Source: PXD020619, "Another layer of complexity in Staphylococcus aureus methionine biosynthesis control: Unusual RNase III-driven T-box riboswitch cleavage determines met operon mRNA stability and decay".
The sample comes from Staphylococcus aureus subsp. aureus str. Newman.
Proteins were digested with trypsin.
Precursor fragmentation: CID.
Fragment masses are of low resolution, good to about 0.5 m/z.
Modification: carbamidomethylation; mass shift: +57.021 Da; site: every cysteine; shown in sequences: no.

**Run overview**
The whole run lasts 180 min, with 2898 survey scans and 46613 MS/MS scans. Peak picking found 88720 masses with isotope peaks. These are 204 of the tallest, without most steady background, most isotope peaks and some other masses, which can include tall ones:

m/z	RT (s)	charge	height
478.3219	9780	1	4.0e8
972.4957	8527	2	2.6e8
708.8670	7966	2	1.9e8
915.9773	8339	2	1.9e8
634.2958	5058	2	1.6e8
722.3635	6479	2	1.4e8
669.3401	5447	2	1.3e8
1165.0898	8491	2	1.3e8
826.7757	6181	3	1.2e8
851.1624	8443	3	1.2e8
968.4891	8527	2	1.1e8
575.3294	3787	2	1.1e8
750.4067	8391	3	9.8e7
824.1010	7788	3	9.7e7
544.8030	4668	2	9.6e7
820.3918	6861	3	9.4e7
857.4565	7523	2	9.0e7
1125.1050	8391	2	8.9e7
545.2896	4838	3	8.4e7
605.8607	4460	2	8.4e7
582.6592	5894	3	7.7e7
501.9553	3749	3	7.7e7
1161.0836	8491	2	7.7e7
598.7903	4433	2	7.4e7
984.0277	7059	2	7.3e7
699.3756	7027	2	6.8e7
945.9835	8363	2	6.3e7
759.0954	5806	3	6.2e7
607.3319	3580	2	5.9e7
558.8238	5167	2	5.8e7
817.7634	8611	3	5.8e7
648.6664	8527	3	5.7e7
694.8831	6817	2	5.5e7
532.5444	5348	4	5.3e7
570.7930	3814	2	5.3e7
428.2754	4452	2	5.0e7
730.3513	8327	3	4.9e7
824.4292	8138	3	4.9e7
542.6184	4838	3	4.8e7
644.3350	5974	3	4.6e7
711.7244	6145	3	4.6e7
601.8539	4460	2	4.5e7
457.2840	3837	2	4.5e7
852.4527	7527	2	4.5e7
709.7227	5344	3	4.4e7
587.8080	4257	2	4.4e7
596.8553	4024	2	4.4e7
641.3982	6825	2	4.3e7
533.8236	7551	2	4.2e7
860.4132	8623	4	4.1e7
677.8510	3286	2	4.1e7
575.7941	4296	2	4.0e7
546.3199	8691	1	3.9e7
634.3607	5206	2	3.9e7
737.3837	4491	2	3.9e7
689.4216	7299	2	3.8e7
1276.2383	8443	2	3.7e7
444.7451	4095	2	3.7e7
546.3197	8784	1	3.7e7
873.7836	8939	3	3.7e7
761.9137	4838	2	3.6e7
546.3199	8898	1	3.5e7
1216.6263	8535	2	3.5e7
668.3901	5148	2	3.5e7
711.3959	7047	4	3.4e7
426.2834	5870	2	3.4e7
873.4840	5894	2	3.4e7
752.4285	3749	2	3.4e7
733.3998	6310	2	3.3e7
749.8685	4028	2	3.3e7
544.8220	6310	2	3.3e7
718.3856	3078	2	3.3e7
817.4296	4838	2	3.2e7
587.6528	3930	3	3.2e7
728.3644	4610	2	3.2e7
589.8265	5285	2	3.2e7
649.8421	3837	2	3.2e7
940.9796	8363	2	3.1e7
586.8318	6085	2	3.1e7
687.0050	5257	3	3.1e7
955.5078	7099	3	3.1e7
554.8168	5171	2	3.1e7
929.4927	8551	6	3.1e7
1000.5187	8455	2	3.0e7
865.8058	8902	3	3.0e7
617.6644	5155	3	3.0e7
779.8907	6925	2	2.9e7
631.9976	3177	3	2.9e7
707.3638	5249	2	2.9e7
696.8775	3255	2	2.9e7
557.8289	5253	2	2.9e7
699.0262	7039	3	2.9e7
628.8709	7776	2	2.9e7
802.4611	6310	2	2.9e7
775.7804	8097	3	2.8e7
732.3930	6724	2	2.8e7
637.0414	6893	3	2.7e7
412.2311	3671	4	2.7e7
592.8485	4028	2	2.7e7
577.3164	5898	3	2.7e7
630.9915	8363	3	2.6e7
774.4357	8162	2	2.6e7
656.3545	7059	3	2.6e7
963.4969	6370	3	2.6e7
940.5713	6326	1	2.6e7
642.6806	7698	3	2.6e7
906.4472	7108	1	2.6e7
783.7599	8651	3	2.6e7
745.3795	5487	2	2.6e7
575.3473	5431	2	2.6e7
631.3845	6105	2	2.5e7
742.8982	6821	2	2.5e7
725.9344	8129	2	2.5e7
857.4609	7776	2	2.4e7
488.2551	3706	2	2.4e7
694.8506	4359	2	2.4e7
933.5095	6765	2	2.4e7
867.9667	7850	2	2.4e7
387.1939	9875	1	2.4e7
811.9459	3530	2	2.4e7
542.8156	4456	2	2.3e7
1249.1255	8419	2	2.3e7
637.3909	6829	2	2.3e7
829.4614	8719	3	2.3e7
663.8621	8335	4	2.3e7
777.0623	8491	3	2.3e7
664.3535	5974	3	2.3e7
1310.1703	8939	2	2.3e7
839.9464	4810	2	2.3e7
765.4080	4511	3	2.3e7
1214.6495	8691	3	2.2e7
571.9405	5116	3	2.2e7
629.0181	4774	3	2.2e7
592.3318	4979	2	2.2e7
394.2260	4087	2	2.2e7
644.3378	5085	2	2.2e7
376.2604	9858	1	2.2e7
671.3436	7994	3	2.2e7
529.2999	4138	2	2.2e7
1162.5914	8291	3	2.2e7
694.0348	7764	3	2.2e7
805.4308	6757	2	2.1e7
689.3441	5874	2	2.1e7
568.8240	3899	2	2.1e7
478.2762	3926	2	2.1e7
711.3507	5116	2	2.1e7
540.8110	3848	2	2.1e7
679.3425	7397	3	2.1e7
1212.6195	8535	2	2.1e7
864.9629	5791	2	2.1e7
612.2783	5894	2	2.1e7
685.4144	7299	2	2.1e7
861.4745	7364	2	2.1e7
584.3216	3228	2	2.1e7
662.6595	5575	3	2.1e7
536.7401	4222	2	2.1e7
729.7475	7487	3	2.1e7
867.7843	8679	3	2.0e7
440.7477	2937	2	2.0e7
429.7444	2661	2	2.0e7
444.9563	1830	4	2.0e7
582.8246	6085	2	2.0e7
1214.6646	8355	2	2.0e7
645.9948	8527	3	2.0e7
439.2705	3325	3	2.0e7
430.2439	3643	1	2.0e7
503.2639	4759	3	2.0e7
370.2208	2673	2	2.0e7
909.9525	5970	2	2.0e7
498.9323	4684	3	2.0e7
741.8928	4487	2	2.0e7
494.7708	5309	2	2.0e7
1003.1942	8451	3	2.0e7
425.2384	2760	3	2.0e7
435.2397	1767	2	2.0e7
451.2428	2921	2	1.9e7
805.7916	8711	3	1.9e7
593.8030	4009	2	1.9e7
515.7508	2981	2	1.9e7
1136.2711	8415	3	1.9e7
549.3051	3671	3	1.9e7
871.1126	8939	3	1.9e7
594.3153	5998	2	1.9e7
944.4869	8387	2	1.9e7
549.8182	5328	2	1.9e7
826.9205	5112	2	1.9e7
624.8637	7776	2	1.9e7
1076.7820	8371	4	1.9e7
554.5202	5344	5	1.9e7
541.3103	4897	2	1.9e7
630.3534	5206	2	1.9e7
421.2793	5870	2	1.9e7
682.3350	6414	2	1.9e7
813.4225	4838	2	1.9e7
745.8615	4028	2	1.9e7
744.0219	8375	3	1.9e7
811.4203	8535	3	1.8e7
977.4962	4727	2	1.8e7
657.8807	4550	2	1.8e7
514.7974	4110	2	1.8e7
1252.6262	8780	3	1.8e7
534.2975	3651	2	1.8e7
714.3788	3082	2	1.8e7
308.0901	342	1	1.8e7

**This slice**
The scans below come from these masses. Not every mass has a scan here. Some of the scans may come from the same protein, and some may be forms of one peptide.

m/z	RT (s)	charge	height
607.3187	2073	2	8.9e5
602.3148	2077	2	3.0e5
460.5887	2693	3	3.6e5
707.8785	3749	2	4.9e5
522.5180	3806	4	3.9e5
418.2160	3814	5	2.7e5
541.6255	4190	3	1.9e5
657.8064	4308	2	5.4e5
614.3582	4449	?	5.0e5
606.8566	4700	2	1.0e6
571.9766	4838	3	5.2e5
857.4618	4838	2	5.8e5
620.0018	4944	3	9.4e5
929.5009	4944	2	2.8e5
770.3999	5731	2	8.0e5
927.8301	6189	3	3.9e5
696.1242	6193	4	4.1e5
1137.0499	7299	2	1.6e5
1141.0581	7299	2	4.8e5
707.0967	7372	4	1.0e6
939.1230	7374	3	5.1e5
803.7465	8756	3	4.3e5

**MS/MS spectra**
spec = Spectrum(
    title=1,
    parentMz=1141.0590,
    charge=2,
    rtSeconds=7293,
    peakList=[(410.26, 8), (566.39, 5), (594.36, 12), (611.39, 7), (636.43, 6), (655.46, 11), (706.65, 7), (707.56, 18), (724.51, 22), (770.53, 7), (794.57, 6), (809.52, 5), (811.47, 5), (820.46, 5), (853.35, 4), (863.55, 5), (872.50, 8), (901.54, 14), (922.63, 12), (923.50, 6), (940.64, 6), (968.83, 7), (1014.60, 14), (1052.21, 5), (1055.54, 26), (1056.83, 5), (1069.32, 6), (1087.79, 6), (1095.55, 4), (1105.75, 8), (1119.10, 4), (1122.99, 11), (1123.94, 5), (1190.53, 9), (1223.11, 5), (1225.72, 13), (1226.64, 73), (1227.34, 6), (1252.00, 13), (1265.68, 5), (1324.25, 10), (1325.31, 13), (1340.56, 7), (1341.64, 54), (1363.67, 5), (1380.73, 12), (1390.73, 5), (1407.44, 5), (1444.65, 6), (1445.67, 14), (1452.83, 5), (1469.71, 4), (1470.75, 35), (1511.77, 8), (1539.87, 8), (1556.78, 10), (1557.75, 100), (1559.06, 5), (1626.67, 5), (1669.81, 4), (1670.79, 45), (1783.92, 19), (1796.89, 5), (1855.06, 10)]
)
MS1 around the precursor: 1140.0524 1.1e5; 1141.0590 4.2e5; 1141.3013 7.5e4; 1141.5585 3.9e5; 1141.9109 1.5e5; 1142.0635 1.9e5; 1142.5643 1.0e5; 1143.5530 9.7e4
First choice: GAANLALISEDPDLMDGIDSQK(+8.01) - 99%
Marked peaks:
1557.75 y14
1226.64 y11
1341.64 y12
1670.79 y15
1470.75 y13
1055.54 b11
724.51 b8
1783.92 y16
707.56 b8-17
1014.60 y9
901.54 y8
594.36 b7-17
922.63 b10-18
1380.73 b14
655.46 y6
1855.06 y17
410.26 b5-17
1539.87 y14-18
1511.77 b15
611.39 b7
770.53 y7
794.57 b9-17
940.64 b10
1796.89 b18
1452.83 y13-18
811.47 b9
1363.67 b14-17

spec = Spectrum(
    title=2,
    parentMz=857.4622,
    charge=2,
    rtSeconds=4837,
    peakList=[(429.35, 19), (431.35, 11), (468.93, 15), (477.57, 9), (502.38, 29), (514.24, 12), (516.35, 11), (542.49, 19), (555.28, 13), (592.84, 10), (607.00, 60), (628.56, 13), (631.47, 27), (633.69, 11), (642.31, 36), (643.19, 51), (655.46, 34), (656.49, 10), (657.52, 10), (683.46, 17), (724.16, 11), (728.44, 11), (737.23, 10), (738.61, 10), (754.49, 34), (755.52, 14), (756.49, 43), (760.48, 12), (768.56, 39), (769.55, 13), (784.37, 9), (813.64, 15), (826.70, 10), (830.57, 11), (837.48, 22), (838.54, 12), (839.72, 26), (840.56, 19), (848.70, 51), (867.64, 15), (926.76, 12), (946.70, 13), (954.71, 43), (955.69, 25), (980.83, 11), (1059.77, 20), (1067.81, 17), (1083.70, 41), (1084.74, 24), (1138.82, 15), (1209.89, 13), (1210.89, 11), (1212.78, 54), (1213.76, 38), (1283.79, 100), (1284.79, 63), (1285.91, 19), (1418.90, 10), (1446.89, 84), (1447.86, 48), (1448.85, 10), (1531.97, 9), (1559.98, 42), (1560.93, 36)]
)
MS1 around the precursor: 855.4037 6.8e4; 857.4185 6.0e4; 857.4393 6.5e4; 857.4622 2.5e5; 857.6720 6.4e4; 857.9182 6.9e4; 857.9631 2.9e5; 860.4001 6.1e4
First choice: R(+10.01)VYPELSVEEAYIK(+8.01) - 99%
Marked peaks:
1283.79 b11
1446.89 b12
1284.79 b11 iso1
607.00 b10(2+)
1212.78 b10
848.70 parent-18(2+)
1447.86 b12 iso1
954.71 b8
1559.98 b13
1083.70 b9
768.56 b6
1213.76 b10 iso1
1560.93 b13 iso1
655.46 b5
502.38 y4
631.47 y5
955.69 b8 iso1
1084.74 b9 iso1
837.48 b7-18
1059.77 y9
542.49 b9(2+)
429.35 b3
769.55 b6 iso1
946.70 y8
760.48 y6
431.35 y3
724.16 b12(2+)
656.49 b5 iso1
1448.85 y12
1531.97 a13

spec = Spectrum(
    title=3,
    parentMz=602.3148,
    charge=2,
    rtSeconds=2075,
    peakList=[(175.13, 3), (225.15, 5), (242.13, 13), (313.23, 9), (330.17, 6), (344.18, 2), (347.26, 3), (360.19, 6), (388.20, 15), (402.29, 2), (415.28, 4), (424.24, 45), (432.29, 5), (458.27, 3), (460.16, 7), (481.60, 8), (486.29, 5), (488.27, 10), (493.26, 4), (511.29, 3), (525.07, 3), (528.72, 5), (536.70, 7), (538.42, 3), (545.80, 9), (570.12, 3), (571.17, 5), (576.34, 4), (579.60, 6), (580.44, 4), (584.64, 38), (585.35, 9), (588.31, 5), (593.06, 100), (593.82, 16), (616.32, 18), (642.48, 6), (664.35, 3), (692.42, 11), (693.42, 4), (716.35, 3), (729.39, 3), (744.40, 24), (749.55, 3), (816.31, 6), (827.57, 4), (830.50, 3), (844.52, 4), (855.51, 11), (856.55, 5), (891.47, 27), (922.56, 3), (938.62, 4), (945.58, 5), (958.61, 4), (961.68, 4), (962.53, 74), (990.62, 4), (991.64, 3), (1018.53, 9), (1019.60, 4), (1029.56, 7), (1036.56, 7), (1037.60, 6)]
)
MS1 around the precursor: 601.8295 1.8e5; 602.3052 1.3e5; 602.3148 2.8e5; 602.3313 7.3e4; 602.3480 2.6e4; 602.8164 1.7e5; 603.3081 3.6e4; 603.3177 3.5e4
First choice: LQAFQQQNAR - 99%
Marked peaks:
593.06 parent-18(2+)
962.53 y8
891.47 y7
744.40 y6
616.32 y5
242.13 b2
488.27 y4
545.80 y9(2+)
313.23 b3
481.60 y8(2+)
1029.56 b9
360.19 y3
225.15 b2-17
588.31 b5
432.29 a4
958.61 b8
844.52 b7
716.35 b6
175.13 y1

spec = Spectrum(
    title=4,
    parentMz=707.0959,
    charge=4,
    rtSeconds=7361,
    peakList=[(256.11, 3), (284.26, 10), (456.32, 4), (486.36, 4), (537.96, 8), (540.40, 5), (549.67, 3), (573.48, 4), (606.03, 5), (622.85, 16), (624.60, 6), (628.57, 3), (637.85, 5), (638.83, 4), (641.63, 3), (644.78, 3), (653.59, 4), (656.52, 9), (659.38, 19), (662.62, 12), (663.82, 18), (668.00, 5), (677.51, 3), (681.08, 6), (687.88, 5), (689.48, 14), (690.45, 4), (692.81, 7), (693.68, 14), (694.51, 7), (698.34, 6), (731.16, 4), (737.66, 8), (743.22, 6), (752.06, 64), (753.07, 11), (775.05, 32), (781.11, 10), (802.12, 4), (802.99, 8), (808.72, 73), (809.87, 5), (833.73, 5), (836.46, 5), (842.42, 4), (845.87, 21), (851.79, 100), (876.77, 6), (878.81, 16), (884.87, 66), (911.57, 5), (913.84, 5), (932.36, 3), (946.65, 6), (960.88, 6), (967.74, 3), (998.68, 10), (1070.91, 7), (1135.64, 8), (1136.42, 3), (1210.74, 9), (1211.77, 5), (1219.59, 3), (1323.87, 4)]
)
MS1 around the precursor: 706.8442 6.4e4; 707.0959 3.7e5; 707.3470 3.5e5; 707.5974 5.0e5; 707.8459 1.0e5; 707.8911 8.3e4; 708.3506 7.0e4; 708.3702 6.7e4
First choice: SSVETLELTHLIVEEAYHCGASDVR(+10.01) - 99%
Marked peaks:
851.79 y22(3+)
808.72 y14(2+) or y21(3+)
884.87 y23(3+)
752.06 y13(2+)
775.05 y20(3+)
878.81 y23-18(3+) or y23-17(3+)
622.85 y16(3+)
662.62 b12(2+)
284.26 y2
781.11 b21(3+)
1210.74 b11
656.52 y17(3+)
537.96 y9(2+)
911.57 y8
637.85 y11(2+)
1211.77 b11 iso1
456.32 y8(2+)
1323.87 b12
256.11 b3-18

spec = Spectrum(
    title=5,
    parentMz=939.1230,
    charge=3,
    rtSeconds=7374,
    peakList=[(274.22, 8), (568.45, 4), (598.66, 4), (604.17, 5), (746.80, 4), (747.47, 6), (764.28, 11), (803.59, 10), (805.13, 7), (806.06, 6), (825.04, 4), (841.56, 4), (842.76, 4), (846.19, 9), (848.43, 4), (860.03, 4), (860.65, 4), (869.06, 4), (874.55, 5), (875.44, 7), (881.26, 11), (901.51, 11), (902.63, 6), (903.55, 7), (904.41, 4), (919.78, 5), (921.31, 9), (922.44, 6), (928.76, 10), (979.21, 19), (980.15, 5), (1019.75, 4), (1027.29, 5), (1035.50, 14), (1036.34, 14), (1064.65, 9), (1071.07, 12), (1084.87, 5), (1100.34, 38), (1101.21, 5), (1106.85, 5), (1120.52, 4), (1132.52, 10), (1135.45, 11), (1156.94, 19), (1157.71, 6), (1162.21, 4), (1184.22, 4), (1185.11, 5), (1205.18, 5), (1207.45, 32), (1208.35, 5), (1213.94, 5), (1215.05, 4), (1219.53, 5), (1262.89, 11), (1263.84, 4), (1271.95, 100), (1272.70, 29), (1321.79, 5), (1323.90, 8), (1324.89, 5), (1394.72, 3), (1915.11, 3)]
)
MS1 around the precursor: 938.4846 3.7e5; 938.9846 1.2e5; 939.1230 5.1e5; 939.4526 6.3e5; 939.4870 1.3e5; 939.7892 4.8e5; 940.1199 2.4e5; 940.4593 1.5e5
Compared with scan 4, the neutral mass is about 10.01 Da lighter. Recurring here: scan 4's b12. Shifted by that mass, divided by the ion's charge: scan 4's y8 to 901.51, y13(2+) to 746.80.
First choice: SSVETLELTHLIVEEAYHCGASDVR - 99%
Marked peaks:
1271.95 y22(2+) or b23(2+)
1100.34 y19(2+)
1207.45 y21(2+)
979.21 y17(2+)
1156.94 y20(2+)
1035.50 y18(2+)
764.28 y7
901.51 y8
881.26 b24(3+) or y23(3+)
1135.45 y10 or b20(2+)
1262.89 b23-18(2+) or y22-18(2+)
928.76 y16(2+)
803.59 y14(2+)
1064.65 y9
274.22 y2 or b3
1323.90 b12
902.63 y8 iso1
1205.18 b22-18(2+)
1106.85 b19(2+)
1324.89 b12 iso1
568.45 y10(2+)
746.80 y13(2+)
860.03 y15(2+)
1915.11 b17

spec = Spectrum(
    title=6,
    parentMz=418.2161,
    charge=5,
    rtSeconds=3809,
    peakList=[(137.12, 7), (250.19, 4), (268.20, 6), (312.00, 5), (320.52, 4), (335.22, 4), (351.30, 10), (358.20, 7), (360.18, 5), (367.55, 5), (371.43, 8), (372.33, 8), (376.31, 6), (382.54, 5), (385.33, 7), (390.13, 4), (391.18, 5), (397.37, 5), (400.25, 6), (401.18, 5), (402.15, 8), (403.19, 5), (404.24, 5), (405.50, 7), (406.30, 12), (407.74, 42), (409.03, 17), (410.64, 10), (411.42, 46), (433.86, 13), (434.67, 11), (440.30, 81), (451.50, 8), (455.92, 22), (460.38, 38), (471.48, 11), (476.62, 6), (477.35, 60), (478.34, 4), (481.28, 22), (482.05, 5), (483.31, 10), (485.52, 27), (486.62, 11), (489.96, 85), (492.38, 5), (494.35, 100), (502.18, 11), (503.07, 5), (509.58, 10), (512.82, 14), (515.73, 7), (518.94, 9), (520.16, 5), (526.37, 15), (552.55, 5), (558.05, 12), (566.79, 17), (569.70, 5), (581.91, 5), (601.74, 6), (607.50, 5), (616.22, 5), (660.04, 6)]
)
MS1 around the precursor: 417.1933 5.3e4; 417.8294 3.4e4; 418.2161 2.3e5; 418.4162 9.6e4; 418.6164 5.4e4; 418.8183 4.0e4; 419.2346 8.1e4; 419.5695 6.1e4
First choice: LK(+8.01)FENESVEHFANHEIK(+8.01) - 50% / LK(+8.01)FENESVEHFANHELK(+8.01) - 50%
Marked peaks under the best match:
440.30 y11(3+)
411.42 y10(3+)
566.79 y9(2+)
526.37 b4
433.86 y7(2+)
502.18 y8(2+)
268.20 y2

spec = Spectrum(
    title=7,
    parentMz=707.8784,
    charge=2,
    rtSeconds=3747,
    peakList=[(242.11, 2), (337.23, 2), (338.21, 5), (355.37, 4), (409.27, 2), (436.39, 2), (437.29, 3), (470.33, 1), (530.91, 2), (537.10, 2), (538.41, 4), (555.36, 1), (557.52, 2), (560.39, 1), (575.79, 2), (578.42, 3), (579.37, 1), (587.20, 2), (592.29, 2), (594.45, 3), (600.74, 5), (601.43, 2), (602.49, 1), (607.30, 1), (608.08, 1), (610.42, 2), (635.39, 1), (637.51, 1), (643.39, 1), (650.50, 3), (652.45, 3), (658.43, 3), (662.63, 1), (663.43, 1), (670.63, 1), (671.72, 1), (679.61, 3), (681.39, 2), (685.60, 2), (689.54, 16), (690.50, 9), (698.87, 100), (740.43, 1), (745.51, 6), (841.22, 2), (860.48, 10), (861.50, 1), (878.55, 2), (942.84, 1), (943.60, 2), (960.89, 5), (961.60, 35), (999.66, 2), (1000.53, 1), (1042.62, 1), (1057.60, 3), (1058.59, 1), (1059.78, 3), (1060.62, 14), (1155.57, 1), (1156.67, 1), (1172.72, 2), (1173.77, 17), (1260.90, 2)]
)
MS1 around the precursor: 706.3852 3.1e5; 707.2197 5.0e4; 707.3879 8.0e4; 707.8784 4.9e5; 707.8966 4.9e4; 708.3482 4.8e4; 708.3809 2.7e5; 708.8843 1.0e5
First choice: QIIVTDSTSDLSK(+8.01) - 99%
Marked peaks:
698.87 parent-18(2+)
961.60 y9
1173.77 y11 or b11
1060.62 y10 or b10
860.48 y8
745.51 y7
338.21 b3-17
538.41 b5-17
437.29 b4-17
652.45 b6-18
658.43 y6
578.42 y11-18(2+)
436.39 b4-18
943.60 y9-18
1260.90 b12
861.50 y8 iso1

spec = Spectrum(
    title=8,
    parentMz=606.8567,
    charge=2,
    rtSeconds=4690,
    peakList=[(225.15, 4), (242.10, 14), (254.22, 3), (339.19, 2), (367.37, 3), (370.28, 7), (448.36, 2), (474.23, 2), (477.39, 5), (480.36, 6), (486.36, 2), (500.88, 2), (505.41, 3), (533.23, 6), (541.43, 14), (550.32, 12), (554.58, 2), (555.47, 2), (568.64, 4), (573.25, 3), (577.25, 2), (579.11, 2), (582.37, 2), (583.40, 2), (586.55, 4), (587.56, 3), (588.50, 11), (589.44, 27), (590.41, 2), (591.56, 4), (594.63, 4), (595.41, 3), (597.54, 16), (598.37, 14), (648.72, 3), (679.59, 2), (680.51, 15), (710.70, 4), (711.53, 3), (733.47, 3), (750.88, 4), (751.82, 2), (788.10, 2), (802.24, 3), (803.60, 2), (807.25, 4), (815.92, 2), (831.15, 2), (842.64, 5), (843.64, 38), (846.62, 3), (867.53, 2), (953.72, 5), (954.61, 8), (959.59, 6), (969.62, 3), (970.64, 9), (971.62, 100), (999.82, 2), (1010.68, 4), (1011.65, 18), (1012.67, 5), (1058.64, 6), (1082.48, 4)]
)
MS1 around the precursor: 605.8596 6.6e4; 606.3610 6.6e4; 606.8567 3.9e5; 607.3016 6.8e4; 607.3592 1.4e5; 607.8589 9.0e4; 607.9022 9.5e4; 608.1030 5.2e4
First choice: LQQYAELLVK(+8.01) - 99%
Marked peaks:
971.62 y8
843.64 y7
680.51 y6
242.10 b2
541.43 y9-18(2+)
550.32 y9(2+)
954.61 y8-17
370.28 b3
480.36 y4
959.59 b8
1058.64 b9
533.23 b4
225.15 b2-17
367.37 y3
254.22 y2
505.41 a4
846.62 b7
733.47 b6
486.36 y8(2+)

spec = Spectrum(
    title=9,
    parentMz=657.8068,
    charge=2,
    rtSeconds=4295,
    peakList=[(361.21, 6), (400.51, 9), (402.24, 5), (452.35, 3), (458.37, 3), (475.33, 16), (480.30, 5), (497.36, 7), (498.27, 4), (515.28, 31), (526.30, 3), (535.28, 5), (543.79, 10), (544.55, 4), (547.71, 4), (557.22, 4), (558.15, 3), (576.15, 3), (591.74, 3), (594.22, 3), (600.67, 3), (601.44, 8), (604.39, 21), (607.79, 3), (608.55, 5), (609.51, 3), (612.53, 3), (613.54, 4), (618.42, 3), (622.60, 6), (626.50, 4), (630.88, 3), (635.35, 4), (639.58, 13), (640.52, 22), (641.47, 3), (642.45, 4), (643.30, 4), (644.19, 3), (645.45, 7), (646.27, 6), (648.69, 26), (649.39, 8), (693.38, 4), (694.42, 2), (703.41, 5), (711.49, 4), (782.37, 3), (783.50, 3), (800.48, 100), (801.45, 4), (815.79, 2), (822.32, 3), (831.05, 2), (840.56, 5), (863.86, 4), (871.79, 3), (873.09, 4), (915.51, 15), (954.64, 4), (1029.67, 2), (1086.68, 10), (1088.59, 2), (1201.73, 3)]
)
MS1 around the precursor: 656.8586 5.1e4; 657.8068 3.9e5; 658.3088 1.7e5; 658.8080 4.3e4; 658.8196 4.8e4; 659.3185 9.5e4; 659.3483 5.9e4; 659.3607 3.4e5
First choice: IDGNDPVENWR - 99%
Marked peaks:
800.48 y6
515.28 b5
648.69 parent-18(2+)
604.39 y4
475.33 y3
915.51 y7
1086.68 y9
543.79 y9(2+)
497.36 b5-18
361.21 y2
840.56 b8
703.41 y5
801.45 y6 iso1
693.38 b7-18
711.49 b7

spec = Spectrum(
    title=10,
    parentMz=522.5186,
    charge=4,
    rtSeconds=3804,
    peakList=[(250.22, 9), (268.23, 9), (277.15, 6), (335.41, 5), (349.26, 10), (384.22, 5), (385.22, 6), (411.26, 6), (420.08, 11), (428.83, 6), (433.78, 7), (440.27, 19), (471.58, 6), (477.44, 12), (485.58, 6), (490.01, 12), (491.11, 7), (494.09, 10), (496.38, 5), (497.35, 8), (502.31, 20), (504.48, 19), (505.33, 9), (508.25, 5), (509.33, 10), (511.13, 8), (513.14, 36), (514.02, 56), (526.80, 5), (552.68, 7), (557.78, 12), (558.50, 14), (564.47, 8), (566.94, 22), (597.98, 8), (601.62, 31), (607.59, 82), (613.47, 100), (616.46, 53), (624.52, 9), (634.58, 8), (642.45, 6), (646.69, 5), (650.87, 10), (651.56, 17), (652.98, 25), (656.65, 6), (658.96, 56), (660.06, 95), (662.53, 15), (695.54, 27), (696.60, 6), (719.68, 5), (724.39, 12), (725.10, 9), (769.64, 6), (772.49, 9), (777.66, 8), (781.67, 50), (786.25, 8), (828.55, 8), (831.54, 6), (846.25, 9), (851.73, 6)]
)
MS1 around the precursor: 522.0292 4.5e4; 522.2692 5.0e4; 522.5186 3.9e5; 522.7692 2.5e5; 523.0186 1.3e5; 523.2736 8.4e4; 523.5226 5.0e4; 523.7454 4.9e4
First choice: LK(+8.01)FENESVEHFANHEIK(+8.01) - 50% / LK(+8.01)FENESVEHFANHELK(+8.01) - 50%
Marked peaks under the best match:
613.47 y15(3+)
660.06 y11(2+)
658.96 y16(3+)
616.46 y10(2+)
781.67 y13(2+)
566.94 y9(2+)
502.31 y8(2+)
724.39 y12(2+)
509.33 b4-17
268.23 y2
250.22 b2
846.25 y14(2+) or b14(2+)
777.66 b13(2+)
564.47 y14(3+) or b14(3+)
433.78 y7(2+)
385.22 b6(2+)
428.83 b7(2+)
508.25 b4-18

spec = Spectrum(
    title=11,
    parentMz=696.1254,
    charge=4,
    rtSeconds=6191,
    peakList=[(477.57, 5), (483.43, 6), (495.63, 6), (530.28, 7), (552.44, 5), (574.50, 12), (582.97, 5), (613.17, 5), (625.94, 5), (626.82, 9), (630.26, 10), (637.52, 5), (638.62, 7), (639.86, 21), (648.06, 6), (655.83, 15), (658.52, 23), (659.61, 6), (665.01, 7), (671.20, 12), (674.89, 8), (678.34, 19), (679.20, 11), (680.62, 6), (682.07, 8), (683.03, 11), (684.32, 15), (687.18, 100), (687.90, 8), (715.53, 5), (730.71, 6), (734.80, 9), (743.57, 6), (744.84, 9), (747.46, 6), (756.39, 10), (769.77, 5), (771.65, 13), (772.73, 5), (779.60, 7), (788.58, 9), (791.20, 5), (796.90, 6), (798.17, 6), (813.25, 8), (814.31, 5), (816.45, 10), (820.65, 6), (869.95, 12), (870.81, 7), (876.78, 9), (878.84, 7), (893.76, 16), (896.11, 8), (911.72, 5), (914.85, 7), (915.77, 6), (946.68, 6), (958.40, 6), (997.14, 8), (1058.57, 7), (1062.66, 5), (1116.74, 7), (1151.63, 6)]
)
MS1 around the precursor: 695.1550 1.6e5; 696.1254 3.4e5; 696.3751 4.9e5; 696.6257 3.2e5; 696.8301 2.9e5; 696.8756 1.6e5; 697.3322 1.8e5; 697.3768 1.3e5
First choice: NR(+10.01)VDGYVTNK(+8.01)LPLSYNGTIIDQFK(+8.01) - 99%
Marked peaks:
687.18 a6
658.52 y5
639.86 b11(2+)
771.65 y6
671.20 b18(3+)
869.95 b15(2+)
744.84 b13(2+)
876.78 b23(3+) or y15(2+)
788.58 b14(2+)
659.61 y5 iso1
772.73 y6 iso1
1062.66 b19(2+)

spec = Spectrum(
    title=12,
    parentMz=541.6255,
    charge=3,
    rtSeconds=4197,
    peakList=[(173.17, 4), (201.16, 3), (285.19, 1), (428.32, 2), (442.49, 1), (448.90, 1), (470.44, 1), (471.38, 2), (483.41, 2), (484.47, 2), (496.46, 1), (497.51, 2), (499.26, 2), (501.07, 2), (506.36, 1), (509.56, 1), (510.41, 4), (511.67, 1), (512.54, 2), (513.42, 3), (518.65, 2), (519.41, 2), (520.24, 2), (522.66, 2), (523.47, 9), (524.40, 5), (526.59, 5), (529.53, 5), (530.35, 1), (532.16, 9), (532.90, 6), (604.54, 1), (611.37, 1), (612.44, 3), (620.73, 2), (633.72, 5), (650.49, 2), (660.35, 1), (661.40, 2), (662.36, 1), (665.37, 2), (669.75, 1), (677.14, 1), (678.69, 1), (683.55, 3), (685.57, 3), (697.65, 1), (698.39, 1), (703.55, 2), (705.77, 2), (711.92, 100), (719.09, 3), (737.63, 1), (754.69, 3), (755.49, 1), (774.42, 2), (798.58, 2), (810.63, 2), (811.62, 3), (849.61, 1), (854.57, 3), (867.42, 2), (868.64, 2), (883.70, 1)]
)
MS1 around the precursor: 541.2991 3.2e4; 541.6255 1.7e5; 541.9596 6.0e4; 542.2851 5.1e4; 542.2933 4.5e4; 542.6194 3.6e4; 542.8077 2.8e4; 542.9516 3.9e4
First choice: SIGVAHANVIEYVDK(+8.01) - 99%
Marked peaks:
711.92 y13(2+)
532.16 y4
633.72 y11(2+)
173.17 a2
201.16 b2
683.55 y12(2+)
661.40 y5

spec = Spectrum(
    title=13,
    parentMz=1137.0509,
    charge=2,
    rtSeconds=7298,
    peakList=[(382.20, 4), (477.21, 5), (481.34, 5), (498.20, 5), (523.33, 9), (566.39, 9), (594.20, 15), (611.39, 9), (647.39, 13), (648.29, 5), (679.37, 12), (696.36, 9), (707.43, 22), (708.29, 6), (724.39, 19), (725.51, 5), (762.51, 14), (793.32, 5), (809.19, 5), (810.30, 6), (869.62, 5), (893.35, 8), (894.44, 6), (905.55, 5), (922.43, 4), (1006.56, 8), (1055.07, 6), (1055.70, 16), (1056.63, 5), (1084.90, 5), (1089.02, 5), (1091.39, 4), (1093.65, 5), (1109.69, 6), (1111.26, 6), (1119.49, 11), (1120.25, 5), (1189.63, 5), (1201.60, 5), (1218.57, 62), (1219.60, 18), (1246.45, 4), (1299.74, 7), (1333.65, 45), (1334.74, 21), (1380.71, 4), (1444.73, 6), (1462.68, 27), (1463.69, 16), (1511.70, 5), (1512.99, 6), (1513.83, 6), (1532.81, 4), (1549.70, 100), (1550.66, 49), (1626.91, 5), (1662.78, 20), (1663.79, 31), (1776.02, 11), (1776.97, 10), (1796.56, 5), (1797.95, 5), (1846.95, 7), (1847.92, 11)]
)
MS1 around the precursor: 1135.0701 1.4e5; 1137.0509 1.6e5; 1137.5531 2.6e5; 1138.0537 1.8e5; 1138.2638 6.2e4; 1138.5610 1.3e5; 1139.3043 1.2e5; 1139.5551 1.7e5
Compared with scan 1, the neutral mass is about 8.02 Da lighter. Shared peaks include that scan's b7, b8, b11, b14 and b15. Moved by the same mass: scan 1's y6 to 647.39, y7 to 762.51, y8 to 893.35, y9 to 1006.56, y11 to 1218.57.
First choice: GAANLALISEDPDLMDGIDSQK - 99%
Marked peaks:
1549.70 y14
1218.57 y11
1550.66 y14 iso1
1333.65 y12
1462.68 y13
707.43 b8-17
1334.74 y12 iso1
1662.78 y15
724.39 b8
1219.60 y11 iso1
1055.70 b11
1463.69 y13 iso1
762.51 y7
647.39 y6
1776.02 y16
1776.97 y16 iso1
611.39 b7
696.36 a8
893.35 y8
1006.56 y9
1846.95 y17
708.29 b8-17 iso1
1444.73 y13-18
477.21 y4
1626.91 b16
725.51 b8 iso1
1201.60 y11-17
1511.70 b15
481.34 b6-17
498.20 b6
1056.63 b11 iso1
648.29 y6 iso1
1380.71 b14
922.43 b10-18
1532.81 y14-17

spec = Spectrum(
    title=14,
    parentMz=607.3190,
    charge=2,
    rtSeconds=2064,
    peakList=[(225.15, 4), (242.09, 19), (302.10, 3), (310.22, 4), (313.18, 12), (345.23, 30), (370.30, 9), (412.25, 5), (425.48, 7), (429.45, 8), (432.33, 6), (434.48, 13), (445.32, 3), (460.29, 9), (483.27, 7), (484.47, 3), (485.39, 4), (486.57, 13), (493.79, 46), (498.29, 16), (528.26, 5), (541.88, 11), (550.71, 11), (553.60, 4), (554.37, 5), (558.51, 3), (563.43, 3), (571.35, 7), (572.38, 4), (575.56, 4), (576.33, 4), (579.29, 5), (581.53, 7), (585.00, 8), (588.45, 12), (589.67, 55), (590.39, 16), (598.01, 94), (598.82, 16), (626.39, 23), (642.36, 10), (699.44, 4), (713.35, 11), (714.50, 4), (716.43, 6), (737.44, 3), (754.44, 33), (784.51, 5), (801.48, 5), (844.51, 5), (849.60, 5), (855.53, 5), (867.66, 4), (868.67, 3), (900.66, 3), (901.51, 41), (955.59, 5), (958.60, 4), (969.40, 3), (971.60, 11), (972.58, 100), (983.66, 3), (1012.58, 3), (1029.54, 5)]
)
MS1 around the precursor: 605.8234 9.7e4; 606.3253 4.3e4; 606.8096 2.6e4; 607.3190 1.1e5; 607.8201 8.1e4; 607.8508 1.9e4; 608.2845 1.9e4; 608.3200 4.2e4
Relative to scan 3, the neutral mass is about 10.01 Da heavier. Shared peaks include that scan's b2, b3, b5, b6, b7, b8 and b9. Moved by the same mass: scan 3's y3 to 370.30, y4 to 498.29, y5 to 626.39, y6 to 754.44, y7 to 901.51.
First choice: LQAFQQQNAR(+10.01) - 99%
Marked peaks:
972.58 y8
598.01 parent-18(2+)
901.51 y7
754.44 y6
626.39 y5
242.09 b2
498.29 y4
588.45 b5
313.18 b3
550.71 y9(2+)
370.30 y3
460.29 b4
571.35 b5-17
716.43 b6
432.33 a4
844.51 b7
955.59 y8-17
1029.54 b9
225.15 b2-17
958.60 b8
699.44 b6-17
1012.58 b9-17
737.44 y6-17

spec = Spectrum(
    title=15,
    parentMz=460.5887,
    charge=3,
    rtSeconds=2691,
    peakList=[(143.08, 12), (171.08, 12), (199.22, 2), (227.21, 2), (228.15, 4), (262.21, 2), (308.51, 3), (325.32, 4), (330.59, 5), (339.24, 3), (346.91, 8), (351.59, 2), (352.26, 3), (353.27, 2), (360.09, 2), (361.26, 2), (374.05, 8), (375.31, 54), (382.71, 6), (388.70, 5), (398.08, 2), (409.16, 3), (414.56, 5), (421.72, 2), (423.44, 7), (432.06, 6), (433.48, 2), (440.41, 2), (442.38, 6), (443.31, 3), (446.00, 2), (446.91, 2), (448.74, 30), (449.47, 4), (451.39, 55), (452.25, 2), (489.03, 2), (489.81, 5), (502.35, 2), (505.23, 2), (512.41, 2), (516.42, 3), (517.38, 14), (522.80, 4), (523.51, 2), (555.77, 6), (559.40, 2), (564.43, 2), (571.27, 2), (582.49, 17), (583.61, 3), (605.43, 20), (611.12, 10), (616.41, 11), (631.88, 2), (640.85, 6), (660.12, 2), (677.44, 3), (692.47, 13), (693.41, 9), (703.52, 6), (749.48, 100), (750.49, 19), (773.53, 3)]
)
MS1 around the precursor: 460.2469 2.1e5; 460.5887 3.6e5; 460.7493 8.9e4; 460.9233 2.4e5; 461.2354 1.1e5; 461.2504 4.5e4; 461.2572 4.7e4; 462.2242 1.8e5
First choice: unknown

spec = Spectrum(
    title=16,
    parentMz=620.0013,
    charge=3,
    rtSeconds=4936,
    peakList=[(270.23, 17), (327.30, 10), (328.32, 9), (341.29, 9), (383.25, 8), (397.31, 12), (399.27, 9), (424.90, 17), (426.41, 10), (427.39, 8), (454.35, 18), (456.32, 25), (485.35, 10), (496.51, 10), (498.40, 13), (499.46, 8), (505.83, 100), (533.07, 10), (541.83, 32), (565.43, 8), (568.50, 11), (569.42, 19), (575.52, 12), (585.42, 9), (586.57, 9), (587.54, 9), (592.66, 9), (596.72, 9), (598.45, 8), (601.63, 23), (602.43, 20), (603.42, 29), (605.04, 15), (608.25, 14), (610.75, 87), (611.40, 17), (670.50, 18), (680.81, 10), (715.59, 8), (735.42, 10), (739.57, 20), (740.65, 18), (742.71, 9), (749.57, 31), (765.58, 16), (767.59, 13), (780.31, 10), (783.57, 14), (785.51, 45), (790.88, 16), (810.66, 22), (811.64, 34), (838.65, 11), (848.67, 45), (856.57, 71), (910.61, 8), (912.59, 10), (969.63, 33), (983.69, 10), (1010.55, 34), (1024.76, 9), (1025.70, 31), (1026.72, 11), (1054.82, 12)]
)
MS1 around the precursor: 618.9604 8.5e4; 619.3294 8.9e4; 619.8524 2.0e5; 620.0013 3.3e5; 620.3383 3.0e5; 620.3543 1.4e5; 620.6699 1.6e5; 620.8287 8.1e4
First choice: R(+10.01)LGEVALVPDDSPISNR(+10.01) - 95%
Marked peaks:
505.83 y9(2+)
848.67 b8
1010.55 y9
749.57 b7
424.90 b8(2+)
680.81 b13(2+)
565.43 b5

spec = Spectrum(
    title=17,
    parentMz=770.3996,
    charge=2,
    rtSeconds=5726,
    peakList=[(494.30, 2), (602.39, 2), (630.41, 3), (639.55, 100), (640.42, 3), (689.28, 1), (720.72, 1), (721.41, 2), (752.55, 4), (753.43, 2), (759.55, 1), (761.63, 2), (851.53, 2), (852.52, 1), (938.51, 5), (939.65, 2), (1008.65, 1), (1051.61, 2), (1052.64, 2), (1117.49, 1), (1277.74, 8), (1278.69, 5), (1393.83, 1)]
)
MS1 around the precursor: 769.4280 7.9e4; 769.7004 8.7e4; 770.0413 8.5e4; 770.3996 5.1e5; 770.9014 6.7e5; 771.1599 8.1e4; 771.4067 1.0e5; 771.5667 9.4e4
First choice: VYPELSVEEAYIK - 99%
Marked peaks:
639.55 y11(2+)
1277.74 y11
938.51 y8
1278.69 y11 iso1
752.55 y6
630.41 y11-18(2+)
1051.61 y9
939.65 y8 iso1
753.43 y6 iso1
602.39 b5
1052.64 y9 iso1
494.30 y4
1393.83 b12

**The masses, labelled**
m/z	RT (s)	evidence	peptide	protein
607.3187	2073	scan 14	LQAFQQQNAR(+10.01)	pepS
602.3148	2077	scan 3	LQAFQQQNAR	pepS
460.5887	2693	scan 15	no label	-
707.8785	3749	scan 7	QIIVTDSTSDLSK(+8.01)	SAV1425
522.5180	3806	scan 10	LK(+8.01)FENESVEHFANHEIK(+8.01) (I or L uncertain)	pepS
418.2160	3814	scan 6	LK(+8.01)FENESVEHFANHEIK(+8.01) (I or L uncertain)	pepS
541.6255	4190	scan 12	SIGVAHANVIEYVDK(+8.01)	SAV1425
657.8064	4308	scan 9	IDGNDPVENWR	pepS
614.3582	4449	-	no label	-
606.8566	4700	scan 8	LQQYAELLVK(+8.01)	pepS
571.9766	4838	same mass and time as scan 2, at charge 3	R(+10.01)VYPELSVEEAYIK(+8.01)	pepS
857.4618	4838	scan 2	R(+10.01)VYPELSVEEAYIK(+8.01)	pepS
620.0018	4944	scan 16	R(+10.01)LGEVALVPDDSPISNR(+10.01)	pepS
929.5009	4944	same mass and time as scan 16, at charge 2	R(+10.01)LGEVALVPDDSPISNR(+10.01)	pepS
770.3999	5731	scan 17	VYPELSVEEAYIK	pepS
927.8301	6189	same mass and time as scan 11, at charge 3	NR(+10.01)VDGYVTNK(+8.01)LPLSYNGTIIDQFK(+8.01)	pepS
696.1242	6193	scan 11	NR(+10.01)VDGYVTNK(+8.01)LPLSYNGTIIDQFK(+8.01)	pepS
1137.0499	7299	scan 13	GAANLALISEDPDLMDGIDSQK	pepS
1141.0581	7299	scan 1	GAANLALISEDPDLMDGIDSQK(+8.01)	pepS
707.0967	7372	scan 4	SSVETLELTHLIVEEAYHCGASDVR(+10.01)	pepS
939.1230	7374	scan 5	SSVETLELTHLIVEEAYHCGASDVR	pepS
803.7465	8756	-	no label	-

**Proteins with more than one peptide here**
- Scans 1, 2, 3, 4, 5, 6, 8, 9, 10, 11, 13, 14, 16 and 17: 10 peptides of Aminopeptidase PepS (pepS, A0A0H3K9D2). These scans cover residues 11-20, 35-59, 70-86, 100-131, 160-173, 184-194, 264-287 and 319-335 of its 418 residues.
- Scans 7 and 12: 2 peptides of DegV domain-containing protein SAV1425 (SAV1425, P67370). These scans cover residues 4-16 and 226-240 of its 279 residues.